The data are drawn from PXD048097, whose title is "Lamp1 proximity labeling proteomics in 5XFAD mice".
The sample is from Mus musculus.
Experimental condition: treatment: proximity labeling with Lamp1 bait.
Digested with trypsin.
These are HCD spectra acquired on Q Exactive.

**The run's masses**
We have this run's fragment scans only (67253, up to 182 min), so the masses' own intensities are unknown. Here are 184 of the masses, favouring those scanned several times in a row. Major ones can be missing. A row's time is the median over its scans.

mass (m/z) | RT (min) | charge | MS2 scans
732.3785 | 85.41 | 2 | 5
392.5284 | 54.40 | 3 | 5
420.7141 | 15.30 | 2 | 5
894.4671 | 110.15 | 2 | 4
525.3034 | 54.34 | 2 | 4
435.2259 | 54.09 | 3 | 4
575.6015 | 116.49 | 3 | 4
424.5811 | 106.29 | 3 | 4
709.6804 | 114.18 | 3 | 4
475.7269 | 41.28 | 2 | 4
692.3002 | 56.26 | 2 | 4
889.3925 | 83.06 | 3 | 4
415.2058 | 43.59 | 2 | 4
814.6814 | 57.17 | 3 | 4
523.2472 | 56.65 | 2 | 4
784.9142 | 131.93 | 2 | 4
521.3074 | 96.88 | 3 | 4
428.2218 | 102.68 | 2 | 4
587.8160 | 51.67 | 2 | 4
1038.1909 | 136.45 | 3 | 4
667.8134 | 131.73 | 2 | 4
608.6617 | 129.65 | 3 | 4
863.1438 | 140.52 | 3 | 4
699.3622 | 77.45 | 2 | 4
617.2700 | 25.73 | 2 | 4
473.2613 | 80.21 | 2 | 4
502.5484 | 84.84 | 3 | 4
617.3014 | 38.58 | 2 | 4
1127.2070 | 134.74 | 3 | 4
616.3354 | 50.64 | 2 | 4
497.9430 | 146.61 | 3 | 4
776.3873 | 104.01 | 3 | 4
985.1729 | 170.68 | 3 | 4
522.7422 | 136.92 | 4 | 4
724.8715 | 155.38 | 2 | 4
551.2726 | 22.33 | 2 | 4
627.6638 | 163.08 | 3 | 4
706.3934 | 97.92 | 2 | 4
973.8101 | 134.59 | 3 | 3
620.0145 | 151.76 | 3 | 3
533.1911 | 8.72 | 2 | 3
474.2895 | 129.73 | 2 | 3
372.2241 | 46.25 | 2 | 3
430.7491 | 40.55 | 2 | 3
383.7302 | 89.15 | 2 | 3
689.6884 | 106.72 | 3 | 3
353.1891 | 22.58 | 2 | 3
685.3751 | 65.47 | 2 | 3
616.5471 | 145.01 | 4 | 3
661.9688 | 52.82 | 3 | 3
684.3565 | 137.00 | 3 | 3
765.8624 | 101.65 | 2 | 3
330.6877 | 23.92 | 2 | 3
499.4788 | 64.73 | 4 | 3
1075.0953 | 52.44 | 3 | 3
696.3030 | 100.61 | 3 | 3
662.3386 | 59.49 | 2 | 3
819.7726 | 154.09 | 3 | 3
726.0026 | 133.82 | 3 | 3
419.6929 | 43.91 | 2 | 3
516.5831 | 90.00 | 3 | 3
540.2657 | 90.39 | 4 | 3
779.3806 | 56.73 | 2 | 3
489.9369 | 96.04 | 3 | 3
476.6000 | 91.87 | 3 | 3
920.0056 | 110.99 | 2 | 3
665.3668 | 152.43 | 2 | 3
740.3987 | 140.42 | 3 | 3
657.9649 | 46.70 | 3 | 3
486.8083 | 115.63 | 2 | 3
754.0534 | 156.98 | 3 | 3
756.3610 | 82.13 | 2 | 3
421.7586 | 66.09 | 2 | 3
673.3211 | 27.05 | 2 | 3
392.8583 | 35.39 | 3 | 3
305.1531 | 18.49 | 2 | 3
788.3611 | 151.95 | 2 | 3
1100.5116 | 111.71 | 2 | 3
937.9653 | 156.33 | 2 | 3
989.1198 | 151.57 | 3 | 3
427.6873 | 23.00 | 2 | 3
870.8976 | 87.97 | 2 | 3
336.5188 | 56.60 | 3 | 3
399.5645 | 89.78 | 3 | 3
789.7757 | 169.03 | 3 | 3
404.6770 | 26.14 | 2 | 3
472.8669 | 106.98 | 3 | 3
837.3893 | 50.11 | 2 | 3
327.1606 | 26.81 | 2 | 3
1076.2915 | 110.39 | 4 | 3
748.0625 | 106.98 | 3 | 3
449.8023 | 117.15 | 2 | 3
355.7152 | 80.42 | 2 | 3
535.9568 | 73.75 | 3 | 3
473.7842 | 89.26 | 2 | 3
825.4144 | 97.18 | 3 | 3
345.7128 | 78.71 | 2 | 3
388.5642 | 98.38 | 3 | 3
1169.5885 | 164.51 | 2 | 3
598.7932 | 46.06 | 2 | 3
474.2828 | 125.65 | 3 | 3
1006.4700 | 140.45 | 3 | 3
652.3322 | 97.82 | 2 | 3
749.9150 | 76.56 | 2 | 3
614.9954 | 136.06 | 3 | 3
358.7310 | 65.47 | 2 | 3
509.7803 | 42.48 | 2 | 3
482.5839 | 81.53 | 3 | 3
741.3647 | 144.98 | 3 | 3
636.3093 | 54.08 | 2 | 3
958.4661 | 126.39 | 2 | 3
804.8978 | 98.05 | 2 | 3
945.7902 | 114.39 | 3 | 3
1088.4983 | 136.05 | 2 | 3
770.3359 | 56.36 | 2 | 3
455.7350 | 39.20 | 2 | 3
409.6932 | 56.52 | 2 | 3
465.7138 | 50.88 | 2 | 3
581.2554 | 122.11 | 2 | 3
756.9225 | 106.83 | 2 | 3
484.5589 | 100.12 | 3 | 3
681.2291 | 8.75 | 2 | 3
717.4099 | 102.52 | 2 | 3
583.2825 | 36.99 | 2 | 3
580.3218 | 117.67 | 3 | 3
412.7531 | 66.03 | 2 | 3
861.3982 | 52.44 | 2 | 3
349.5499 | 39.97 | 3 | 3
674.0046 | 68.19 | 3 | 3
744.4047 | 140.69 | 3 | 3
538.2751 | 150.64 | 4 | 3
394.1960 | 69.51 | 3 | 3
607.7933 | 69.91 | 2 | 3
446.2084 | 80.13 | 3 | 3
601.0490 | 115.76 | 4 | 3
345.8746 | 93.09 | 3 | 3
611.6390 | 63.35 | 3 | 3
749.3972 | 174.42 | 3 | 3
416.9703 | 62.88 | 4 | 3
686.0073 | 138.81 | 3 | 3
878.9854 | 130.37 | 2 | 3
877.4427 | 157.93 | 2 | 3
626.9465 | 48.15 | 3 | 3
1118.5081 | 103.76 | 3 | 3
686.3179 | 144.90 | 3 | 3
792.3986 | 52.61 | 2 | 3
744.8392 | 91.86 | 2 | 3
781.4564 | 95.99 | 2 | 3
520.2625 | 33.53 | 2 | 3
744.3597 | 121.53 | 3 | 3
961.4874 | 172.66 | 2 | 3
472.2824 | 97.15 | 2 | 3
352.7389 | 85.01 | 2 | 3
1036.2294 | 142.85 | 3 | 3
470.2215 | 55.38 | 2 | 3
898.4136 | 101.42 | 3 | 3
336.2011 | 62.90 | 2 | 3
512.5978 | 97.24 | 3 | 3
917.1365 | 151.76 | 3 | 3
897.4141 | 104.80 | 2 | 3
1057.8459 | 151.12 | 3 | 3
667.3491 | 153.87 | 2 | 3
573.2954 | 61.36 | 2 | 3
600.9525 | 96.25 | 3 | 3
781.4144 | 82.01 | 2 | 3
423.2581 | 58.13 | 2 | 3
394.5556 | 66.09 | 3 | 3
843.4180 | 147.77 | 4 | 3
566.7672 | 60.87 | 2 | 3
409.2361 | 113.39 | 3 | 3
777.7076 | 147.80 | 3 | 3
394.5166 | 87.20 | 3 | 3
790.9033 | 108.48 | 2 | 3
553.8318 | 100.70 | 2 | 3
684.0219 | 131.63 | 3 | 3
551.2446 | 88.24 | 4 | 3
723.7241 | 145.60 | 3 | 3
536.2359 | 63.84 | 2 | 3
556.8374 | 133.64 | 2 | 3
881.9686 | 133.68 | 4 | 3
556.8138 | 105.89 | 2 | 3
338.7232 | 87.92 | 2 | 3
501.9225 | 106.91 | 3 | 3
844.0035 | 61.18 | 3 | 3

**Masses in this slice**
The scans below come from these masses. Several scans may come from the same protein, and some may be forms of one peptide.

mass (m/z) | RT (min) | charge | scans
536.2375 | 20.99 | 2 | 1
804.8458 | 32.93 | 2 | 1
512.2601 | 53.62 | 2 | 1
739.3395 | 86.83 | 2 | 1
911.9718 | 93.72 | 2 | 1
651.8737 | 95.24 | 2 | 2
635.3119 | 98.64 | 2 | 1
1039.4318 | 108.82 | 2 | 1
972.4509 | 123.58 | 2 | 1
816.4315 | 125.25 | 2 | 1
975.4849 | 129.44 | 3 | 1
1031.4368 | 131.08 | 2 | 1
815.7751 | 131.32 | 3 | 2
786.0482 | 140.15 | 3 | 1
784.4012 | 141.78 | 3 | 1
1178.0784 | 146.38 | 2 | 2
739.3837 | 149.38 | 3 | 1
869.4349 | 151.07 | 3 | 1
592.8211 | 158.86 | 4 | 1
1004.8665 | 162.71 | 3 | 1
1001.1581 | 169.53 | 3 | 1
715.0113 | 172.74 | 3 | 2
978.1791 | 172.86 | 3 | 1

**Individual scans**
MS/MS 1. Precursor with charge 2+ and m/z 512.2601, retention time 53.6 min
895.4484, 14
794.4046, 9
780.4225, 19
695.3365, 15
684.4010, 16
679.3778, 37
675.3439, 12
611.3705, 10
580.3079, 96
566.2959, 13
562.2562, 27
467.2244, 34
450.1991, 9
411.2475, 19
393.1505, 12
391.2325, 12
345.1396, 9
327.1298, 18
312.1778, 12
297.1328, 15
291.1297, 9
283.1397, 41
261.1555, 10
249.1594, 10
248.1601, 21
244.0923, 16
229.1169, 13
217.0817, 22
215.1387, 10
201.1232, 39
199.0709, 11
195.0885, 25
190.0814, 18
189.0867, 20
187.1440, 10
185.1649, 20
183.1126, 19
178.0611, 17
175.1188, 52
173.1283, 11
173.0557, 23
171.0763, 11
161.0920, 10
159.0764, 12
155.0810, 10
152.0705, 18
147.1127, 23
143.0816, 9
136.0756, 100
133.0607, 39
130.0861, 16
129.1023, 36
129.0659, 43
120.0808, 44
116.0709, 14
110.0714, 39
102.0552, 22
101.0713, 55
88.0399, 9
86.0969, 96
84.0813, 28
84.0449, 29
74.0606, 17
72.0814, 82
Rank 1: GADTVIYER, 99%
Peak assignments:
72.0814,imm(V)
74.0606,imm(T)
84.0449,imm(E-H2O)
86.0969,imm(L/I)
88.0399,imm(D)
101.0713,a2
102.0552,imm(E)
129.0659,b2
136.0756,imm(Y)
173.1283,internal TV-CO
175.1188,y1
183.1126,internal TV-H2O
189.0867,internal DT-CO
199.0709,internal DT-H2O
201.1232,internal TV
217.0817,internal DT
244.0923,b3
327.1298,b4-H2O
345.1396,b4
450.1991,y3-NH3
467.2244,y3
580.3079,y4
679.3778,y5
780.4225,y6
895.4484,y7

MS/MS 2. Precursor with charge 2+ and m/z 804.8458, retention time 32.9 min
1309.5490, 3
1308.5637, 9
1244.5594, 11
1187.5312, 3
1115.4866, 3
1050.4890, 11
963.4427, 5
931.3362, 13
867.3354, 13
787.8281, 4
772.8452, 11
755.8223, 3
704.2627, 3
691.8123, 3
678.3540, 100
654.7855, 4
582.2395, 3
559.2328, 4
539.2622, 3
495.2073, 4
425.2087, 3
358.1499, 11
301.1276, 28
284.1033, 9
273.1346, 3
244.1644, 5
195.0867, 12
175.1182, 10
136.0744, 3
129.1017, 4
Rank 1: YHGHSM[Oxidation]SDPGVSYR, 99%
Peak assignments:
136.0744,imm(Y)
175.1182,y1
195.0867,internal HG
273.1346,a2
301.1276,b2
358.1499,b3
425.2087,y3
495.2073,b4
582.2395,b5
654.7855,y12²⁺
678.3540,y6
772.8452,precursor-CH4SO²⁺
867.3354,b8-CH4SO
931.3362,b8
963.4427,y9-CH4SO
1187.5312,y11-CH4SO
1244.5594,y12-CH4SO
1308.5637,y12

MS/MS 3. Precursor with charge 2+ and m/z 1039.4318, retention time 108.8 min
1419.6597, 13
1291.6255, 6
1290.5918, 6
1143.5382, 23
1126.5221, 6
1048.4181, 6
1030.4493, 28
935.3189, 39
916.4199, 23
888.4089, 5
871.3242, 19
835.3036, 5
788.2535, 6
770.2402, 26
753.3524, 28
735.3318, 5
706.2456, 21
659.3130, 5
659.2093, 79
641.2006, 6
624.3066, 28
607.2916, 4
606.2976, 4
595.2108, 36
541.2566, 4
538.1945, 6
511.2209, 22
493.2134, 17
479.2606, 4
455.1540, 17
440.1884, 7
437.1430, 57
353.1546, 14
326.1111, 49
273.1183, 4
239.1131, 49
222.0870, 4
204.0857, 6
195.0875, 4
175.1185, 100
Rank 1: THNSALEYNIFEGM[Oxidation]EC[Trioxidation]R, 90%
Peak assignments:
175.1185,y1
239.1131,b2
273.1183,internal NSA
326.1111,y2
353.1546,b3
437.1430,y3-H2O
440.1884,b4
455.1540,y3
493.2134,b5-H2O
511.2209,b5
538.1945,y4-CH4SO
595.2108,y5-CH4SO
606.2976,b6-H2O
624.3066,b6
641.2006,y5-H2O
659.2093,y5
735.3318,b7-H2O
753.3524,b7
770.2402,y6-H2O
788.2535,y6
871.3242,y7-CH4SO
916.4199,b8
935.3189,y7
1030.4493,b9
1048.4181,y8
1126.5221,b10-NH3
1143.5382,b10
1290.5918,b11
1419.6597,b12

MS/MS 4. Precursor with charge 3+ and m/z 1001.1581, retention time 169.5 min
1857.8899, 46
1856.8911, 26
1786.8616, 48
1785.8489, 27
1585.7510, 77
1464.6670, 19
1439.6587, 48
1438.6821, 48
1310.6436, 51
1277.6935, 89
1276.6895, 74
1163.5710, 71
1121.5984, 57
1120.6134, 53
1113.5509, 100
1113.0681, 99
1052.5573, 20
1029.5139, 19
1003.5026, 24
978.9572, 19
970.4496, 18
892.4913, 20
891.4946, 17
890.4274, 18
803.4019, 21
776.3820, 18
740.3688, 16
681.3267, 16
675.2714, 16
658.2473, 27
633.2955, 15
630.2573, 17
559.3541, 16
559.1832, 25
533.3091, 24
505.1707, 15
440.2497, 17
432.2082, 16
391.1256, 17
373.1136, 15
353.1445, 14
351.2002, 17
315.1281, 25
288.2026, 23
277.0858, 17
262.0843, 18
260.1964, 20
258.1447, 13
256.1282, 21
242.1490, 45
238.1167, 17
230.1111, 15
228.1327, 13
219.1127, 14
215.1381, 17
Rank 1: ANEM[Oxidation]NVTPASLASLFEEEFKQDMAALK with an M+1 precursor, 90%
Peak assignments:
238.1167,internal PAS-H2O
256.1282,internal PAS
260.1964,y2
315.1281,b3
373.1136,internal NEM[Oxidation]-H2O
391.1256,internal NEM[Oxidation]
440.2497,internal PASLA
505.1707,internal NEM[Oxidation]N
533.3091,y5
559.1832,b5-NH3
658.2473,b6-NH3
675.2714,b6
776.3820,y7
1113.0681,y20²⁺
1163.5710,y21²⁺
1438.6821,y12
1585.7510,y13
1785.8489,y15
1786.8616,y15 M+1
1856.8911,y16
1857.8899,y16 M+1

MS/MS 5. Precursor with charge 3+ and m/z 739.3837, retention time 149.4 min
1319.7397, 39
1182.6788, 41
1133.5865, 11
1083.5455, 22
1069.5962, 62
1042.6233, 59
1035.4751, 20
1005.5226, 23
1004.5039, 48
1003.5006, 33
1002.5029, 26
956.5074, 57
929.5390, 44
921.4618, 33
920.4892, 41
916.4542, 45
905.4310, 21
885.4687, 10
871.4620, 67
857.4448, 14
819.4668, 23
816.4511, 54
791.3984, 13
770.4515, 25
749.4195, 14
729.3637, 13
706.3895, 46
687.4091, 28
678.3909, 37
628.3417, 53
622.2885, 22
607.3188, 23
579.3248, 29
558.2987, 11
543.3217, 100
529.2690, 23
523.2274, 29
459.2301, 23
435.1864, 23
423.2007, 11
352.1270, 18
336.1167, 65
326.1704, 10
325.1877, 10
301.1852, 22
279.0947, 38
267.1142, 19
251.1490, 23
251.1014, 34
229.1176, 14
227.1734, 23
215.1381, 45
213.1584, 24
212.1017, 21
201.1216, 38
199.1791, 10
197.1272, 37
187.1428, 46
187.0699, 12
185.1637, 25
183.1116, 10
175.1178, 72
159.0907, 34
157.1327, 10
Rank 1: HLEVQVLADQYGNAVSLFGR, 99%
Peak assignments:
175.1178,y1
251.1490,b2
558.2987,b10-H2O²⁺
579.3248,y5
607.3188,b5
678.3909,y6
706.3895,b6
749.4195,y7
819.4668,b7
920.4892,y9
1005.5226,b9
1083.5455,y10
1133.5865,b10
Apparently also in the isolation window: DYGVLLESAGIALR, charge 2, m/z 738.91; its peaks: b2 279.0947, b3 336.1167, b4 435.1864, y7 687.4091, y8 816.4511, y9 929.5390, y10 1042.6233

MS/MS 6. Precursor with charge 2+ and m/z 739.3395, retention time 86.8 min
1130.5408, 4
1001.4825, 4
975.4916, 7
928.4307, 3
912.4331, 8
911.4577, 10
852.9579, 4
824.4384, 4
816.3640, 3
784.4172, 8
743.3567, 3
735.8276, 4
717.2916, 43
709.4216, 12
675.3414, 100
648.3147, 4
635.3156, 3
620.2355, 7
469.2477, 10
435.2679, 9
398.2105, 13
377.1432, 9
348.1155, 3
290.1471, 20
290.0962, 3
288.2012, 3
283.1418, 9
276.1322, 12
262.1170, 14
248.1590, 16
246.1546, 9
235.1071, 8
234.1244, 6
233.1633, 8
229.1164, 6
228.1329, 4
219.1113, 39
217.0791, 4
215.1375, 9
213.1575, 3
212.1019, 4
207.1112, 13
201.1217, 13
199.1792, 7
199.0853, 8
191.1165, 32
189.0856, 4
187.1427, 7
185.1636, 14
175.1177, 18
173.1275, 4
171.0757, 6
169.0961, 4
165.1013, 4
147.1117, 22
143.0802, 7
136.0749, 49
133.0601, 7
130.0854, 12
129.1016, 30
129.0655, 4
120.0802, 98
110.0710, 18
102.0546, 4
Rank 1: NFDLTAVPC[Trioxidation]ANHK, 90%
Peak assignments:
110.0710,imm(H)
120.0802,imm(F)
129.1016,y1-H2O
130.0854,y1-NH3
147.1117,y1
234.1244,a2
262.1170,b2
377.1432,b3
398.2105,y3
469.2477,y4
620.2355,y5
717.2916,y6
743.3567,b7-H2O
816.3640,y7

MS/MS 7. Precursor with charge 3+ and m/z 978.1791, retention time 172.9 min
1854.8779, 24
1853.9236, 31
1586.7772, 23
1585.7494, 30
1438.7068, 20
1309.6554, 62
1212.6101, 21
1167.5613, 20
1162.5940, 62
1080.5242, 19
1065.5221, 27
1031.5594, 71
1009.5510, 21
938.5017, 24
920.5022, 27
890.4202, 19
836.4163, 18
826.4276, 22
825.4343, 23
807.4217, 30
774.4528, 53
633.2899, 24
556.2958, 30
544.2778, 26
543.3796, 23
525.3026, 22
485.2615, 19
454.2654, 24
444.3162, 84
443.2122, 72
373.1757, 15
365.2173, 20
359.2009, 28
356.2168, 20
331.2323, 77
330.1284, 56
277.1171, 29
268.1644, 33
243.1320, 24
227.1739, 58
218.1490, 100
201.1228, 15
Rank 1: IIEEAPATIAAPAVFEFMEQC[Carbamidomethyl]AVLLAK, 99%
Peak assignments:
201.1228,y2-NH3
218.1490,y2
227.1739,b2
243.1320,internal IE
268.1644,internal PAV
277.1171,internal FE
330.1284,internal EEA
331.2323,y3
356.2168,b3
443.2122,internal IEEA
444.3162,y4
454.2654,internal PATIA
485.2615,b4
525.3026,internal PATIAA
543.3796,y5
544.2778,internal PAVFE
556.2958,b5
774.4528,y7
807.4217,b8-H2O
825.4343,b8
920.5022,b9-H2O
938.5017,b9
1009.5510,b10
1031.5594,y9
1162.5940,y10
1309.6554,y11
1438.7068,y12
1585.7494,y13

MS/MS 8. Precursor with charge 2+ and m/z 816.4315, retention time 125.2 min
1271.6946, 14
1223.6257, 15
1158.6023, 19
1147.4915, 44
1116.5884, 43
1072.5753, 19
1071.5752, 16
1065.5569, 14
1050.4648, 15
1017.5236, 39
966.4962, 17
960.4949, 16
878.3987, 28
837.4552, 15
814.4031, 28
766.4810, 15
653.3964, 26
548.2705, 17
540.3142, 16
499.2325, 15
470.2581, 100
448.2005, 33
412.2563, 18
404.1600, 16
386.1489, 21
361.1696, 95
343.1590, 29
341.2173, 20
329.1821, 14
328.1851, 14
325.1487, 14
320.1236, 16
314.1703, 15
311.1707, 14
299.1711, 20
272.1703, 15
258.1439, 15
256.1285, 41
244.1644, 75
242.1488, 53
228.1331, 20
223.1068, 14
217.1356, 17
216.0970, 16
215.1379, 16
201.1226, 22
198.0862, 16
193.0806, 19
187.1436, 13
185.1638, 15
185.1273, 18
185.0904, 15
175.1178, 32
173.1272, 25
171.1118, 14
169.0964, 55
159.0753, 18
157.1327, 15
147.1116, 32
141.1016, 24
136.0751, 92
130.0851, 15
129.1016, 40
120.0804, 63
Rank 1: IQVAQLLSTTESPASS, 99%
Peak assignments:
193.0806,y2
242.1488,b2
341.2173,b3
343.1590,y4-H2O
361.1696,y4
412.2563,b4
448.2005,y5
540.3142,b5
653.3964,b6
766.4810,b7
1271.6946,b12

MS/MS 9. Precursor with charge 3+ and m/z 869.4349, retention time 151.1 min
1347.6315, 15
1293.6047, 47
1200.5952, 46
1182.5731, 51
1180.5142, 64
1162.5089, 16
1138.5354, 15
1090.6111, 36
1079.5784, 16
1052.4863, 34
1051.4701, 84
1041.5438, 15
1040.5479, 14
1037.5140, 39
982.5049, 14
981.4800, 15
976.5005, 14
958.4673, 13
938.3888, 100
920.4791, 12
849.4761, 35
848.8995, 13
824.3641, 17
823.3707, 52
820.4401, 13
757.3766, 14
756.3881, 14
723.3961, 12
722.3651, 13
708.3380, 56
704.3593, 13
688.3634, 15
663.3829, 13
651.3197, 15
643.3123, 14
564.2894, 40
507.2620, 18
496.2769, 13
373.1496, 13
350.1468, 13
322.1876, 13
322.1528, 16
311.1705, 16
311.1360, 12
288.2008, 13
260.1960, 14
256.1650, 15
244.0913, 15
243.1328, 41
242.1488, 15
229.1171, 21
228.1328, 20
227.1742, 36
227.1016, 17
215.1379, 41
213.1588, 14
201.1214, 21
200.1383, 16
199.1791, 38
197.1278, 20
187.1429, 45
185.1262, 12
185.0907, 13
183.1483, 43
Rank 1: QPPLSTVAADGYILELDDGSGGQFR, 90%
Peak assignments:
199.1791,internal IL-CO
201.1214,internal LS
215.1379,internal LE-CO
227.1742,internal IL
229.1171,internal LD
242.1488,internal VAA
243.1328,internal LE
244.0913,internal ADG
322.1876,y2
496.2769,internal PPLST
507.2620,y4
564.2894,y5
651.3197,y6
708.3380,y7
723.3961,b7
823.3707,y8
938.3888,y9
1037.5140,b11
1051.4701,y10
1162.5089,y11-H2O
1180.5142,y11
1182.5731,b12-H2O
1200.5952,b12
1293.6047,y12

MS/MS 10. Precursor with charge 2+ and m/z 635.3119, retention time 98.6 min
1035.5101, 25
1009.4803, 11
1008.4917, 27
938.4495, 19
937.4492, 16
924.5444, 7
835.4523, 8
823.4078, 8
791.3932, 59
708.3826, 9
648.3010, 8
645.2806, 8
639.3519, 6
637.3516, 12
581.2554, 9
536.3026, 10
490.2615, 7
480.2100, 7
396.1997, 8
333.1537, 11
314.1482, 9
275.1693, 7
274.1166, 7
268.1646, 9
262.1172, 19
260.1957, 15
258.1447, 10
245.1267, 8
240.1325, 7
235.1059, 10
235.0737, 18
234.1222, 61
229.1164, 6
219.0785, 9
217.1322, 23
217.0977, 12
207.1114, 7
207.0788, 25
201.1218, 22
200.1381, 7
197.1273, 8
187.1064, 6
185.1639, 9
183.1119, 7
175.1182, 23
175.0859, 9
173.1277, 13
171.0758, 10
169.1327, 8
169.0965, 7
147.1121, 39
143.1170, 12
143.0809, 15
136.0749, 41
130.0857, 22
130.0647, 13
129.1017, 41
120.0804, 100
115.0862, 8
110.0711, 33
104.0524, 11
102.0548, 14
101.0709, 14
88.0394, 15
Rank 1: NFANDATFEIK, 99%
Peak assignments:
88.0394,imm(D)
102.0548,imm(E)
120.0804,imm(F)
129.1017,y1-H2O
130.0857,y1-NH3
147.1121,y1
234.1222,a2
260.1957,y2
262.1172,b2
333.1537,b3
536.3026,y4
637.3516,y5
708.3826,y6
823.4078,y7
937.4492,y8
938.4495,y8 M+1
1008.4917,y9

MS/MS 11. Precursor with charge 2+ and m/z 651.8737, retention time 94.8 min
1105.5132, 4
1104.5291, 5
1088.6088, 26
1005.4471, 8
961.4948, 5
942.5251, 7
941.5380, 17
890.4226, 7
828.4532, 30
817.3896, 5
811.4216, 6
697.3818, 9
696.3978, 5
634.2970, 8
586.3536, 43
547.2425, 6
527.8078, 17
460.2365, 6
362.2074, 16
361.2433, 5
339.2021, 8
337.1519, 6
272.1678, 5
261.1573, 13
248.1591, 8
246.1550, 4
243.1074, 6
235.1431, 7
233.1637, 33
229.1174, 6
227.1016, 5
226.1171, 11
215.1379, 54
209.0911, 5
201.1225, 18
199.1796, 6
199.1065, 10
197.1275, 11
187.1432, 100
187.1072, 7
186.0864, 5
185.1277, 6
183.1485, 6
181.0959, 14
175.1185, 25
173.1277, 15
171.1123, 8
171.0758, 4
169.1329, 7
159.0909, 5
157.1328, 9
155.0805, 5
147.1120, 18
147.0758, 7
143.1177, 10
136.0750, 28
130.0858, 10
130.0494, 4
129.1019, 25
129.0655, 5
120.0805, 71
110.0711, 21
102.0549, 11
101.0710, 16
Rank 1: TIFINQPQLTK, 99%
Peak assignments:
101.0710,imm(Q)
120.0805,imm(F)
129.1019,y1-H2O
130.0858,y1-NH3
147.1120,y1
187.1432,a2
197.1275,b2-H2O
215.1379,b2
226.1171,internal QP
233.1637,internal IF-CO
243.1074,internal NQ
248.1591,y2
261.1573,internal IF
339.2021,internal PQL
361.2433,y3
362.2074,b3
586.3536,y5
696.3978,y6-H2O
697.3818,y6-NH3
811.4216,y7-NH3
828.4532,y7
941.5380,y8
1088.6088,y9

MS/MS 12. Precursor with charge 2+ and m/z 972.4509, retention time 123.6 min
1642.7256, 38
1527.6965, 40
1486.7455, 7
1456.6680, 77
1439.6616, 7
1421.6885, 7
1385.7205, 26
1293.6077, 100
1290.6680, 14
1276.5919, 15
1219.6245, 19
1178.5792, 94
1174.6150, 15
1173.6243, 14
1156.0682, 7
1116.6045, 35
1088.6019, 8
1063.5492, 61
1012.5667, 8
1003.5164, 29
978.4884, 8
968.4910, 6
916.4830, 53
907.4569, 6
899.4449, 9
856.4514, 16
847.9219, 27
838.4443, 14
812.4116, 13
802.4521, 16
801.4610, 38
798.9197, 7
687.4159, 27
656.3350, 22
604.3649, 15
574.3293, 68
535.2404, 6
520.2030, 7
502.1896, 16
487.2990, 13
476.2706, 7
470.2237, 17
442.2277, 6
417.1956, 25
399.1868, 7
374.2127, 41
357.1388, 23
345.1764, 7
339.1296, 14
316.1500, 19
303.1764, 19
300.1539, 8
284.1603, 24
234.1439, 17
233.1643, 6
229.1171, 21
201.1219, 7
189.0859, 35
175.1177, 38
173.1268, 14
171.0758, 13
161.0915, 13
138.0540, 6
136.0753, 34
Rank 1: TSIDAYDN[Deamidated]FDNISLAQR, 99%
Peak assignments:
136.0753,imm(Y)
161.0915,a2
171.0758,b2-H2O
173.1268,internal SI-CO
175.1177,y1
189.0859,b2
201.1219,internal SI
229.1171,internal ID
284.1603,b3-H2O
300.1539,internal IDA
303.1764,y2
316.1500,internal SID
374.2127,y3
399.1868,b4-H2O
417.1956,b4
470.2237,b5-H2O
487.2990,y4
574.3293,y5
687.4159,y6
801.4610,y7
899.4449,y8-NH3
916.4830,y8
1063.5492,y9
1178.5792,y10
1276.5919,y11-NH3
1293.6077,y11
1439.6616,y12-NH3
1456.6680,y12
1527.6965,y13
1642.7256,y14

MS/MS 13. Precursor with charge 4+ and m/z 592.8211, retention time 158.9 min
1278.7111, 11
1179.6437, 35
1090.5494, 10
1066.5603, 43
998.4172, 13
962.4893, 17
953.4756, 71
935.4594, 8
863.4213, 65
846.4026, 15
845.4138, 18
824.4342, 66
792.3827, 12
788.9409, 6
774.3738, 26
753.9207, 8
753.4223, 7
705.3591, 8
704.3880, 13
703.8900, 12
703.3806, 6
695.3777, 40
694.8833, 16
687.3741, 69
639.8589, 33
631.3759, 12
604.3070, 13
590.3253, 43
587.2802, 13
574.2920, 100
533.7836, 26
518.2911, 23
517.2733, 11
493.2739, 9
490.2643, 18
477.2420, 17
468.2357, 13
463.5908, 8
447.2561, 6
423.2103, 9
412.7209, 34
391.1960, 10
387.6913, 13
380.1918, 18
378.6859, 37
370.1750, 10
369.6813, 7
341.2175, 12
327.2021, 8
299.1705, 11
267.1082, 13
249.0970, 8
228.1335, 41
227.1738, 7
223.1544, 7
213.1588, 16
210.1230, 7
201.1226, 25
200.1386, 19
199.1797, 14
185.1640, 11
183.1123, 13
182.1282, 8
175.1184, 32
Rank 1: KFDVNTSAVQVLIEHIGNLDR, 99%
Peak assignments:
175.1184,y1
185.1640,internal VL-CO
199.1797,internal LI-CO
200.1386,internal VQ-CO
213.1588,internal VL
227.1738,internal LI
228.1335,internal VQ
249.0970,internal EH-H2O
267.1082,internal EH
299.1705,internal AVQ
327.2021,internal VQV
341.2175,internal QVL
380.1918,internal IEH
387.6913,b7-H2O²⁺
391.1960,b3
412.7209,y7²⁺
423.2103,b8-H2O²⁺
468.2357,y8-H2O²⁺
477.2420,y8²⁺
490.2643,b4
493.2739,internal LIEH
517.2733,y4
533.7836,y9²⁺
574.2920,y5
587.2802,b5-NH3
590.3253,y10²⁺
604.3070,b5
639.8589,y11²⁺
687.3741,y6
694.8833,y12-H2O²⁺
695.3777,y12-NH3²⁺
703.8900,y12²⁺
704.3880,y12²⁺ M+1
705.3591,b6
753.4223,y13²⁺
753.9207,y13²⁺ M+1
774.3738,b7-H2O
788.9409,y14²⁺
792.3827,b7
824.4342,y7
845.4138,b8-H2O
846.4026,b8-NH3
863.4213,b8
935.4594,y8-H2O
953.4756,y8
962.4893,b9
1066.5603,y9
1090.5494,b10
1179.6437,y10
1278.7111,y11

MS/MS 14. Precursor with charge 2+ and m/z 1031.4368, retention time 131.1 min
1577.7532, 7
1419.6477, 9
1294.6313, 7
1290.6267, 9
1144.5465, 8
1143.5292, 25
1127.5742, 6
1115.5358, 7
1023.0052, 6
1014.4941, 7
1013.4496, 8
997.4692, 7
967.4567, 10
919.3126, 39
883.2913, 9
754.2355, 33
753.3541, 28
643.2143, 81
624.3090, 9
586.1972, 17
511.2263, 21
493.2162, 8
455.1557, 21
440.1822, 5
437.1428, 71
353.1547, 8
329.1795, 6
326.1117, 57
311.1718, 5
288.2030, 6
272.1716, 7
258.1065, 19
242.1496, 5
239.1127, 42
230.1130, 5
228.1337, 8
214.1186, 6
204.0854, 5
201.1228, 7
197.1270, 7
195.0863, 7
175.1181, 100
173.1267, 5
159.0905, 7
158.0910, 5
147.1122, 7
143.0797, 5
Against scan 3, this peptide measures about 15.99 Da lighter. Recurring here: that scan's b5, b6, b7, b10, b12, y1, y2 and y3. Moved by the same mass: scan 3's y5 to 643.2143, y7 to 919.3126.
Rank 1: THNSALEYNIFEGMEC[Trioxidation]R, 90%
Peak assignments:
158.0910,y1-NH3
175.1181,y1
228.1337,internal NI
239.1127,b2
326.1117,y2
353.1547,b3
437.1428,y3-H2O
440.1822,b4
455.1557,y3
493.2162,b5-H2O
511.2263,b5
586.1972,y4
624.3090,b6
643.2143,y5
753.3541,b7
754.2355,y6-H2O
919.3126,y7
1013.4496,b9-NH3
1115.5358,a10
1143.5292,b10
1290.6267,b11
1419.6477,b12

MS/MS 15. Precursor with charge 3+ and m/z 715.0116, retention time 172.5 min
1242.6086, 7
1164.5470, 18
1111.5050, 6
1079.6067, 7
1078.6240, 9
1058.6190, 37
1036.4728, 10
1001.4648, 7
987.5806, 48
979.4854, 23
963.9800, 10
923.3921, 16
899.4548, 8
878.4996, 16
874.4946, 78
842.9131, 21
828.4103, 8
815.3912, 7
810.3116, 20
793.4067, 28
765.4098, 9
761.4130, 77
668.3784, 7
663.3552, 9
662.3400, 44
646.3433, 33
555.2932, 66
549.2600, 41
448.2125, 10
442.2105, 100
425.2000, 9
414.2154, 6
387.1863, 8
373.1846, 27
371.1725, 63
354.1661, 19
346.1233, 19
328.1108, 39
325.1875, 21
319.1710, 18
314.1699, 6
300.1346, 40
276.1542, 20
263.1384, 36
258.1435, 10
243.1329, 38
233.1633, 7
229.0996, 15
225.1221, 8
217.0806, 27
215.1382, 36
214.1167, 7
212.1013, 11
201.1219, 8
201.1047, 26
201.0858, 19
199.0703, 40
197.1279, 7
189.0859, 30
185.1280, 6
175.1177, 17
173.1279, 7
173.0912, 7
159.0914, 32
Rank 1: DTELAEELLQWFLQEEK and a sodium ion in place of a proton (+21.982 Da), position not fixed by the fragments, 90%
Peak assignments:
159.0914,imm(W)
189.0859,a2
199.0703,b2-H2O
217.0806,b2
258.1435,y2-H2O
276.1542,y2
314.1699,internal ELA
328.1108,b3-H2O
346.1233,b3
387.1863,y3-H2O
646.3433,y5
793.4067,y6
810.3116,b7
842.9131,y13²⁺
899.4548,y14²⁺
923.3921,b8
963.9800,y15²⁺
979.4854,y7
1036.4728,b9
1164.5470,b10

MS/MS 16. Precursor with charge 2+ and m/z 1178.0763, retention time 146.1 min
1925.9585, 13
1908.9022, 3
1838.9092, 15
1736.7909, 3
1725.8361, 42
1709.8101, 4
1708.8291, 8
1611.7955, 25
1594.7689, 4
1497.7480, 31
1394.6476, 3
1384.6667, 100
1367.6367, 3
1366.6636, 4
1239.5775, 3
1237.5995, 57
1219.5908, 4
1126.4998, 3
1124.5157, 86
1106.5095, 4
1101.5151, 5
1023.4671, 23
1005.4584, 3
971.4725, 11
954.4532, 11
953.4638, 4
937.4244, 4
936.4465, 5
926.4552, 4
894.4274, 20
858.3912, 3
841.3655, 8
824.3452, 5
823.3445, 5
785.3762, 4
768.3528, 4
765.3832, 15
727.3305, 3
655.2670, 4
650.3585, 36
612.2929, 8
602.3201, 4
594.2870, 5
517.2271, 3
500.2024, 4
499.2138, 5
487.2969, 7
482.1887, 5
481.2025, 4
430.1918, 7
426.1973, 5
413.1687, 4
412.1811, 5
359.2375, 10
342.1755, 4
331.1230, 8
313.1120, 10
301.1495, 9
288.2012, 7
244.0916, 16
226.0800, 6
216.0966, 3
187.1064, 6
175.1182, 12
Rank 1: SVNESLNNLFITEEDYQALR, 99%
Peak assignments:
175.1182,y1
187.1064,b2
216.0966,internal NE-CO
226.0800,internal NE-H2O
244.0916,internal NE
288.2012,y2
301.1495,b3
313.1120,internal NES-H2O
331.1230,internal NES
342.1755,internal LNN
359.2375,y3
412.1811,b4-H2O
413.1687,b4-NH3
430.1918,b4
487.2969,y4
499.2138,b5-H2O
500.2024,b5-NH3
517.2271,b5
612.2929,b6-H2O
650.3585,y5
765.3832,y6
841.3655,b8-NH3
858.3912,b8
894.4274,y7
953.4638,b9-H2O
954.4532,b9-NH3
971.4725,b9
1005.4584,y8-H2O
1023.4671,y8
1101.5151,b10-NH3
1106.5095,y9-H2O
1124.5157,y9
1219.5908,y10-H2O
1237.5995,y10
1366.6636,y11-H2O
1367.6367,y11-NH3
1384.6667,y11
1497.7480,y12
1594.7689,y13-NH3
1611.7955,y13
1725.8361,y14
1838.9092,y15
1925.9585,y16

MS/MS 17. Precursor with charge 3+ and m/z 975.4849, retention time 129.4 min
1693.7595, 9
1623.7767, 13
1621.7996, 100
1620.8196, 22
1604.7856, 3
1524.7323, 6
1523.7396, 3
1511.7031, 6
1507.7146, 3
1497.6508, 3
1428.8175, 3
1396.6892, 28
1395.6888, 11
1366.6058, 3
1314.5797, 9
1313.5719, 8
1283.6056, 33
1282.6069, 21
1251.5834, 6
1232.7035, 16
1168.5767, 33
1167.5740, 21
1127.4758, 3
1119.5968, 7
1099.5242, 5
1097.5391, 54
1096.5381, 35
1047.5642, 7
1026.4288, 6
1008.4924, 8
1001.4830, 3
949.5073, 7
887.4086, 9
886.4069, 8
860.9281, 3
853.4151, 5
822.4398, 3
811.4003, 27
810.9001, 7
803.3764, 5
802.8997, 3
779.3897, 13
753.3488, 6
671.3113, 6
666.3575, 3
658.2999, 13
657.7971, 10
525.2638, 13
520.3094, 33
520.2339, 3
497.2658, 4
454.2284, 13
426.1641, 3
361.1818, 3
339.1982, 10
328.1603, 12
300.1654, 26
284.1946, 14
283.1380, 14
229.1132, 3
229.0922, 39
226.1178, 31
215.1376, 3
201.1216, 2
Rank 1: AM[Oxidation]ELKPLNVSNNALVWTASDYADGEAK with an M+1 precursor, 25%
Peak assignments:
201.1216,y2-NH3
753.3488,y7
949.5073,b17²⁺
1026.4288,y10
1127.4758,y11
1167.5740,b21²⁺
1251.5834,b23-H2O²⁺
1313.5719,y12
1314.5797,y12 M+1
1507.7146,y14-H2O
1693.7595,y16-NH3

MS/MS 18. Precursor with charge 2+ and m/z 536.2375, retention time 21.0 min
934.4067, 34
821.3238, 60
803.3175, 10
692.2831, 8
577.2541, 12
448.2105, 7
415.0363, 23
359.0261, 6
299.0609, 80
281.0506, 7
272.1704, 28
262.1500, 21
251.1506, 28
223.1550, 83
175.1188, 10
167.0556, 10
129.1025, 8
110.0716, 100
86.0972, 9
Rank 1: HIEDEGESR, 99%
Peak assignments:
86.0972,imm(L/I)
110.0716,imm(H)
175.1188,y1
223.1550,a2
251.1506,b2
262.1500,y2
448.2105,y4
577.2541,y5
692.2831,y6
803.3175,y7-H2O
821.3238,y7
934.4067,y8

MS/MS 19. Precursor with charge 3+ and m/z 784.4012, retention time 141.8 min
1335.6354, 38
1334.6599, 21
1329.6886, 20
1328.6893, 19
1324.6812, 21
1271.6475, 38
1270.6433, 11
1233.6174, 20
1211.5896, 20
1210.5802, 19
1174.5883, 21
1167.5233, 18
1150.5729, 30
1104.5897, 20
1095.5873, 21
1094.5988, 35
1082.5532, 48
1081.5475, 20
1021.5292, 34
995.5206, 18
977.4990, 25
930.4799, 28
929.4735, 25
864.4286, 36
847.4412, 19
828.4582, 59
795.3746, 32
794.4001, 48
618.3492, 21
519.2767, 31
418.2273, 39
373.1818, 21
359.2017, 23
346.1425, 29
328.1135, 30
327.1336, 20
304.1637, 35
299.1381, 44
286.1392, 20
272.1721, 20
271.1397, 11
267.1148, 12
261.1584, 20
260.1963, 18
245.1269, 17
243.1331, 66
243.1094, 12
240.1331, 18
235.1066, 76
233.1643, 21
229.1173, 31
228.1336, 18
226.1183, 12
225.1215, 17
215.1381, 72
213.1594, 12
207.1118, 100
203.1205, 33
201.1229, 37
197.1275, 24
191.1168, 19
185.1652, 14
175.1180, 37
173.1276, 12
Rank 1: AYVKGQLTC[Carbamidomethyl]GPVEEDVLWER with an M+2 precursor, 40%
Peak assignments:
175.1180,y1
207.1118,a2
235.1066,b2
304.1637,y2
795.3746,y13²⁺
930.4799,b17²⁺
1021.5292,b9
1174.5883,y9
1271.6475,y10

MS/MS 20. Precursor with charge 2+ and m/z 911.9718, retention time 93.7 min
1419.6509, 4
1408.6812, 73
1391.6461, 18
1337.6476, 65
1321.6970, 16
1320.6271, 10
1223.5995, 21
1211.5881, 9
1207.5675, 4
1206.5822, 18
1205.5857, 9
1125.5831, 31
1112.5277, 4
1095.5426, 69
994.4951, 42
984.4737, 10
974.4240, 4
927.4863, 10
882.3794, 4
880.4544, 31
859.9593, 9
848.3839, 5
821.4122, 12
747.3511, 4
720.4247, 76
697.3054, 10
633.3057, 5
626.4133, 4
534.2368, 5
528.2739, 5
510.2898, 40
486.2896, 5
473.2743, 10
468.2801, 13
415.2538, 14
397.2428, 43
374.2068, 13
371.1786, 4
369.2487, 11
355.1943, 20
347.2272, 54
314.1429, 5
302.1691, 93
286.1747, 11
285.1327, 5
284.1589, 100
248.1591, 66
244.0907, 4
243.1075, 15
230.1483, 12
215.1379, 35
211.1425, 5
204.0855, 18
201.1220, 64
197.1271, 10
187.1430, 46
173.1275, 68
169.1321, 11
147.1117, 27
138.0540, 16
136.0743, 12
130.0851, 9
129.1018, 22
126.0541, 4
Rank 1: SITIANQTNC[Carbamidomethyl]PLYVTK, 99%
Peak assignments:
129.1018,y1-H2O
130.0851,y1-NH3
136.0743,imm(Y)
147.1117,y1
173.1275,a2
187.1430,internal IT-CO
197.1271,internal IT-H2O
201.1220,b2
211.1425,internal PL
215.1379,internal IT
230.1483,y2-H2O
243.1075,internal NQ
248.1591,y2
284.1589,b3-H2O
286.1747,internal TIA
302.1691,b3
314.1429,internal ANQ
347.2272,y3
374.2068,internal PLY
397.2428,b4-H2O
415.2538,b4
468.2801,b5-H2O
473.2743,internal PLYV
486.2896,b5
510.2898,y4
534.2368,internal C[Carbamidomethyl]PLY
720.4247,y6
880.4544,y7
994.4951,y8
1095.5426,y9
1205.5857,y10-H2O
1206.5822,y10-NH3
1223.5995,y10
1320.6271,y11-NH3
1337.6476,y11
1391.6461,y12-NH3
1408.6812,y12

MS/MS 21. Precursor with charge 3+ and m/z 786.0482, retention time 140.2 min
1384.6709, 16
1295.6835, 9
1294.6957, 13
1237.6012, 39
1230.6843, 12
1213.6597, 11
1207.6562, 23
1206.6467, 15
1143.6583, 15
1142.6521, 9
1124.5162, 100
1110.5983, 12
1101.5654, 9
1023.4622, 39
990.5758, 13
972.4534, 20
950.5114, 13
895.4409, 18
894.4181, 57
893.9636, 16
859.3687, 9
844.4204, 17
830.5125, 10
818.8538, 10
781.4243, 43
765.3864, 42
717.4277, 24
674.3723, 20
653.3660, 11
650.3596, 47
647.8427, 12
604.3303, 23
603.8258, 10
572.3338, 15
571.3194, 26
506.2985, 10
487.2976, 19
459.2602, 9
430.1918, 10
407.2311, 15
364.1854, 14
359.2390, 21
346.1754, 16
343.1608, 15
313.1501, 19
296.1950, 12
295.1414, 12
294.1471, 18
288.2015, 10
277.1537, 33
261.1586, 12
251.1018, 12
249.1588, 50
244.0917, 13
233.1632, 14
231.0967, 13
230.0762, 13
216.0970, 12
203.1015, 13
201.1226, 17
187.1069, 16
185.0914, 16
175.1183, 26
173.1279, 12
Relative to scan 16, this peptide measures about 0.98 Da heavier. The peaks in common include that scan's y3, y4, y5, y6, y8, y9, y10 and y11. Shifted by that mass: scan 16's b8 to 859.3687, b9 to 972.4534.
Rank 1: SVNESLN[Deamidated]NLFITEEDYQALR, 50%; SVNESLNN[Deamidated]LFITEEDYQALR, 35%; SVN[Deamidated]ESLNNLFITEEDYQALR, 10%
Localization is not certain.
Peak assignments, taking the likeliest candidate:
175.1183,y1
187.1069,b2
288.2015,y2
343.1608,internal VNE
359.2390,y3
430.1918,b4
487.2976,y4
650.3596,y5
765.3864,y6
859.3687,b8
972.4534,b9
1023.4622,y8
1124.5162,y9
1237.6012,y10
1384.6709,y11

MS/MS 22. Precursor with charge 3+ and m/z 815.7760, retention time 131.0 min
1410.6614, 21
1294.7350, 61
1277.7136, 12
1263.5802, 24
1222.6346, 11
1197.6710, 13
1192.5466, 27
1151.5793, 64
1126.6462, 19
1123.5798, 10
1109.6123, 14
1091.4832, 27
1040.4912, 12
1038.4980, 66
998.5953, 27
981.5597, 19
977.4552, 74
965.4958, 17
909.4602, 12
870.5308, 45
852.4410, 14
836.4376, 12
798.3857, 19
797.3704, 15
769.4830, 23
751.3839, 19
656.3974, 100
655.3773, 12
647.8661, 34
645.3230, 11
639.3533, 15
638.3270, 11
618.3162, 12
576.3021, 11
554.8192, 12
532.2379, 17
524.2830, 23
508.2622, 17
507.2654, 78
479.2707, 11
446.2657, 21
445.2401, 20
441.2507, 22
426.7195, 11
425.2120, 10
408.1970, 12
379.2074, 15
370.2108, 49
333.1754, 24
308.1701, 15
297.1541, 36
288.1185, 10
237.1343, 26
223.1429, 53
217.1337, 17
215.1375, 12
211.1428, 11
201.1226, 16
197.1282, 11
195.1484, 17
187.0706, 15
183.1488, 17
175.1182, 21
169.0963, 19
Rank 1: VHAAQPFTGELPAQQTLPILGEK, 99%
Peak assignments:
169.0963,internal PA
183.1488,internal LP-CO
187.0706,internal GE
197.1282,internal TL-H2O
211.1428,internal LP
215.1375,internal TL
237.1343,b2
288.1185,internal TGE
297.1541,internal AQP
308.1701,b3
333.1754,y3
379.2074,b4
408.1970,internal HAAQ
425.2120,internal PAQQ
426.7195,b8²⁺
446.2657,y4
479.2707,a5
507.2654,b5
532.2379,internal PFTGE
554.8192,y10-H2O²⁺
576.3021,b11²⁺
639.3533,y12-NH3²⁺
645.3230,internal PFTGEL
647.8661,y12²⁺
656.3974,y6
751.3839,b7
769.4830,y7
852.4410,b8
870.5308,y8
909.4602,b9
981.5597,y9-NH3
998.5953,y9
1038.4980,b10
1109.6123,y10-NH3
1126.6462,y10
1151.5793,b11
1197.6710,y11
1277.7136,y12-NH3
1294.7350,y12

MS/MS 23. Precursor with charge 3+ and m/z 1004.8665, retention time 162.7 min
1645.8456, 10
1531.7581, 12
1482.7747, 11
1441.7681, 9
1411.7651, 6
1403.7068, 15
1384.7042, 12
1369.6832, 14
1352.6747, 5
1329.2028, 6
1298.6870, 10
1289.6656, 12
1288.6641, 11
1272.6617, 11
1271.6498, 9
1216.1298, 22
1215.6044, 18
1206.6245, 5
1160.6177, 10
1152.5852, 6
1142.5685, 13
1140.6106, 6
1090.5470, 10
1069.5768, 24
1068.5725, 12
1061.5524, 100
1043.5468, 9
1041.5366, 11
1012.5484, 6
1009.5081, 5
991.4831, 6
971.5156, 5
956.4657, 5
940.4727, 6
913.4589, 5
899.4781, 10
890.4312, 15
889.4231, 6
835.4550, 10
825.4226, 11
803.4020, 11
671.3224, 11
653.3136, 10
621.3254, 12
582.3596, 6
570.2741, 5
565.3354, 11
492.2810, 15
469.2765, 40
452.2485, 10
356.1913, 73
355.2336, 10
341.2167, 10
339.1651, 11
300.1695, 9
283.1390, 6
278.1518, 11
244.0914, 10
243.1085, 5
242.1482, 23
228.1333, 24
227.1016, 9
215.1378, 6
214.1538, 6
Rank 1: NLQLLGATAIEDKLQ[Deamidated]DQVPETIETLMK, 65%
Peak assignments:
214.1538,internal LQ-CO
215.1378,internal TI
227.1016,internal PE
228.1333,b2
242.1482,internal LQ
244.0914,internal DQ
278.1518,y2
339.1651,b3-NH3
355.2336,internal LQL
356.1913,b3
452.2485,b4-NH3
469.2765,b4
492.2810,y4
565.3354,b5-NH3
570.2741,internal PETIE
582.3596,b5
621.3254,y5
671.3224,internal PETIET
835.4550,y7
1009.5081,y17²⁺
1043.5468,y9-H2O
1061.5524,y9
1160.6177,y10
1216.1298,y22²⁺
1271.6498,y11-NH3
1272.6617,y23²⁺
1288.6641,y11
1289.6656,y11 M+1
1329.2028,y24²⁺
1384.7042,y25-NH3²⁺
1403.7068,y12
1645.8456,y14

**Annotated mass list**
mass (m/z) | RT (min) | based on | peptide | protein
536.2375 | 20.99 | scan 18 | HIEDEGESR | Acacb
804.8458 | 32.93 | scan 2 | YHGHSM[Oxidation]SDPGVSYR | Pdha1
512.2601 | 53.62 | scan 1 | GADTVIYER | Atp8a1 (or a close relative)
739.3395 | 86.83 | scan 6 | NFDLTAVPC[Trioxidation]ANHK | Acacb
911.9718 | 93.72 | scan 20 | SITIANQTNC[Carbamidomethyl]PLYVTK | Dpysl2
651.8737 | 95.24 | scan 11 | TIFINQPQLTK | Atp8a1
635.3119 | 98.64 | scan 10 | NFANDATFEIK | Pdha1
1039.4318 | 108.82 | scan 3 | THNSALEYNIFEGM[Oxidation]EC[Trioxidation]R | Dpysl2
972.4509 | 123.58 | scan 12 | TSIDAYDN[Deamidated]FDNISLAQR | Cltc
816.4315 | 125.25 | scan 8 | IQVAQLLSTTESPASS | Acacb
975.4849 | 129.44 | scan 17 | AM[Oxidation]ELKPLNVSNNALVWTASDYADGEAK with an M+1 precursor (only a guess) | Ranbp2, if the peptide is right
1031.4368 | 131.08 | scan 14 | THNSALEYNIFEGMEC[Trioxidation]R | Dpysl2
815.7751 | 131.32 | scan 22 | VHAAQPFTGELPAQQTLPILGEK | Acacb
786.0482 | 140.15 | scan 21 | SVNESLN[Deamidated]NLFITEEDYQALR (site uncertain) | Cltc
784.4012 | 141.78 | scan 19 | AYVKGQLTC[Carbamidomethyl]GPVEEDVLWER with an M+2 precursor (only a guess) | Cars2, if the peptide is right
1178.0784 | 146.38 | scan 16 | SVNESLNNLFITEEDYQALR | Cltc
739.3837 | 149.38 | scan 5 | HLEVQVLADQYGNAVSLFGR | Acacb
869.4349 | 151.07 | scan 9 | QPPLSTVAADGYILELDDGSGGQFR | Trim9
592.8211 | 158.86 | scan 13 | KFDVNTSAVQVLIEHIGNLDR | Cltc
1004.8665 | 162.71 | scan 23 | NLQLLGATAIEDKLQ[Deamidated]DQVPETIETLMK (uncertain) | Atp8a1, if the peptide is right
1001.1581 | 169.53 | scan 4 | ANEM[Oxidation]NVTPASLASLFEEEFKQDMAALK with an M+1 precursor | Cars2
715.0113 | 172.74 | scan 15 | DTELAEELLQWFLQEEK + a sodium ion in place of a proton (+21.982 Da) (site open) | Cltc
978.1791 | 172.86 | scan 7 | IIEEAPATIAAPAVFEFMEQC[Carbamidomethyl]AVLLAK | Acacb

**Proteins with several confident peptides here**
- Scans 1 and 11: 2 peptides of Phospholipid-transporting ATPase IA (Atp8a1, P70704). These scans cover residues 38-48 and 573-581 of its 1164 residues. 1 of the peptides could also come from a close relative. Scan 23 may belong here too.
- Scans 2 and 10: 2 peptides of Pyruvate dehydrogenase E1 component subunit alpha, somatic form, mitochondrial (Pdha1, P35486). These scans cover residues 29-39 and 289-302 of its 390 residues.
- Scans 3, 14 and 20: 2 peptides of Dihydropyrimidinase-related protein 2 (Dpysl2, O08553). These scans cover residues 239-254 and 424-440 of its 572 residues.
- Scans 5, 6, 7, 8, 18 and 22: 6 peptides of Acetyl-CoA carboxylase 2 (Acacb, E9Q4Z2). These scans cover residues 490-509, 520-546, 959-981, 1497-1509, 1872-1880 and 2433-2448 of its 2448 residues.
- Scans 12, 13, 15, 16 and 21: 4 peptides of Clathrin heavy chain 1 (Cltc, Q68FD5). These scans cover residues 1074-1094, 1462-1498 and 1546-1562 of its 1675 residues.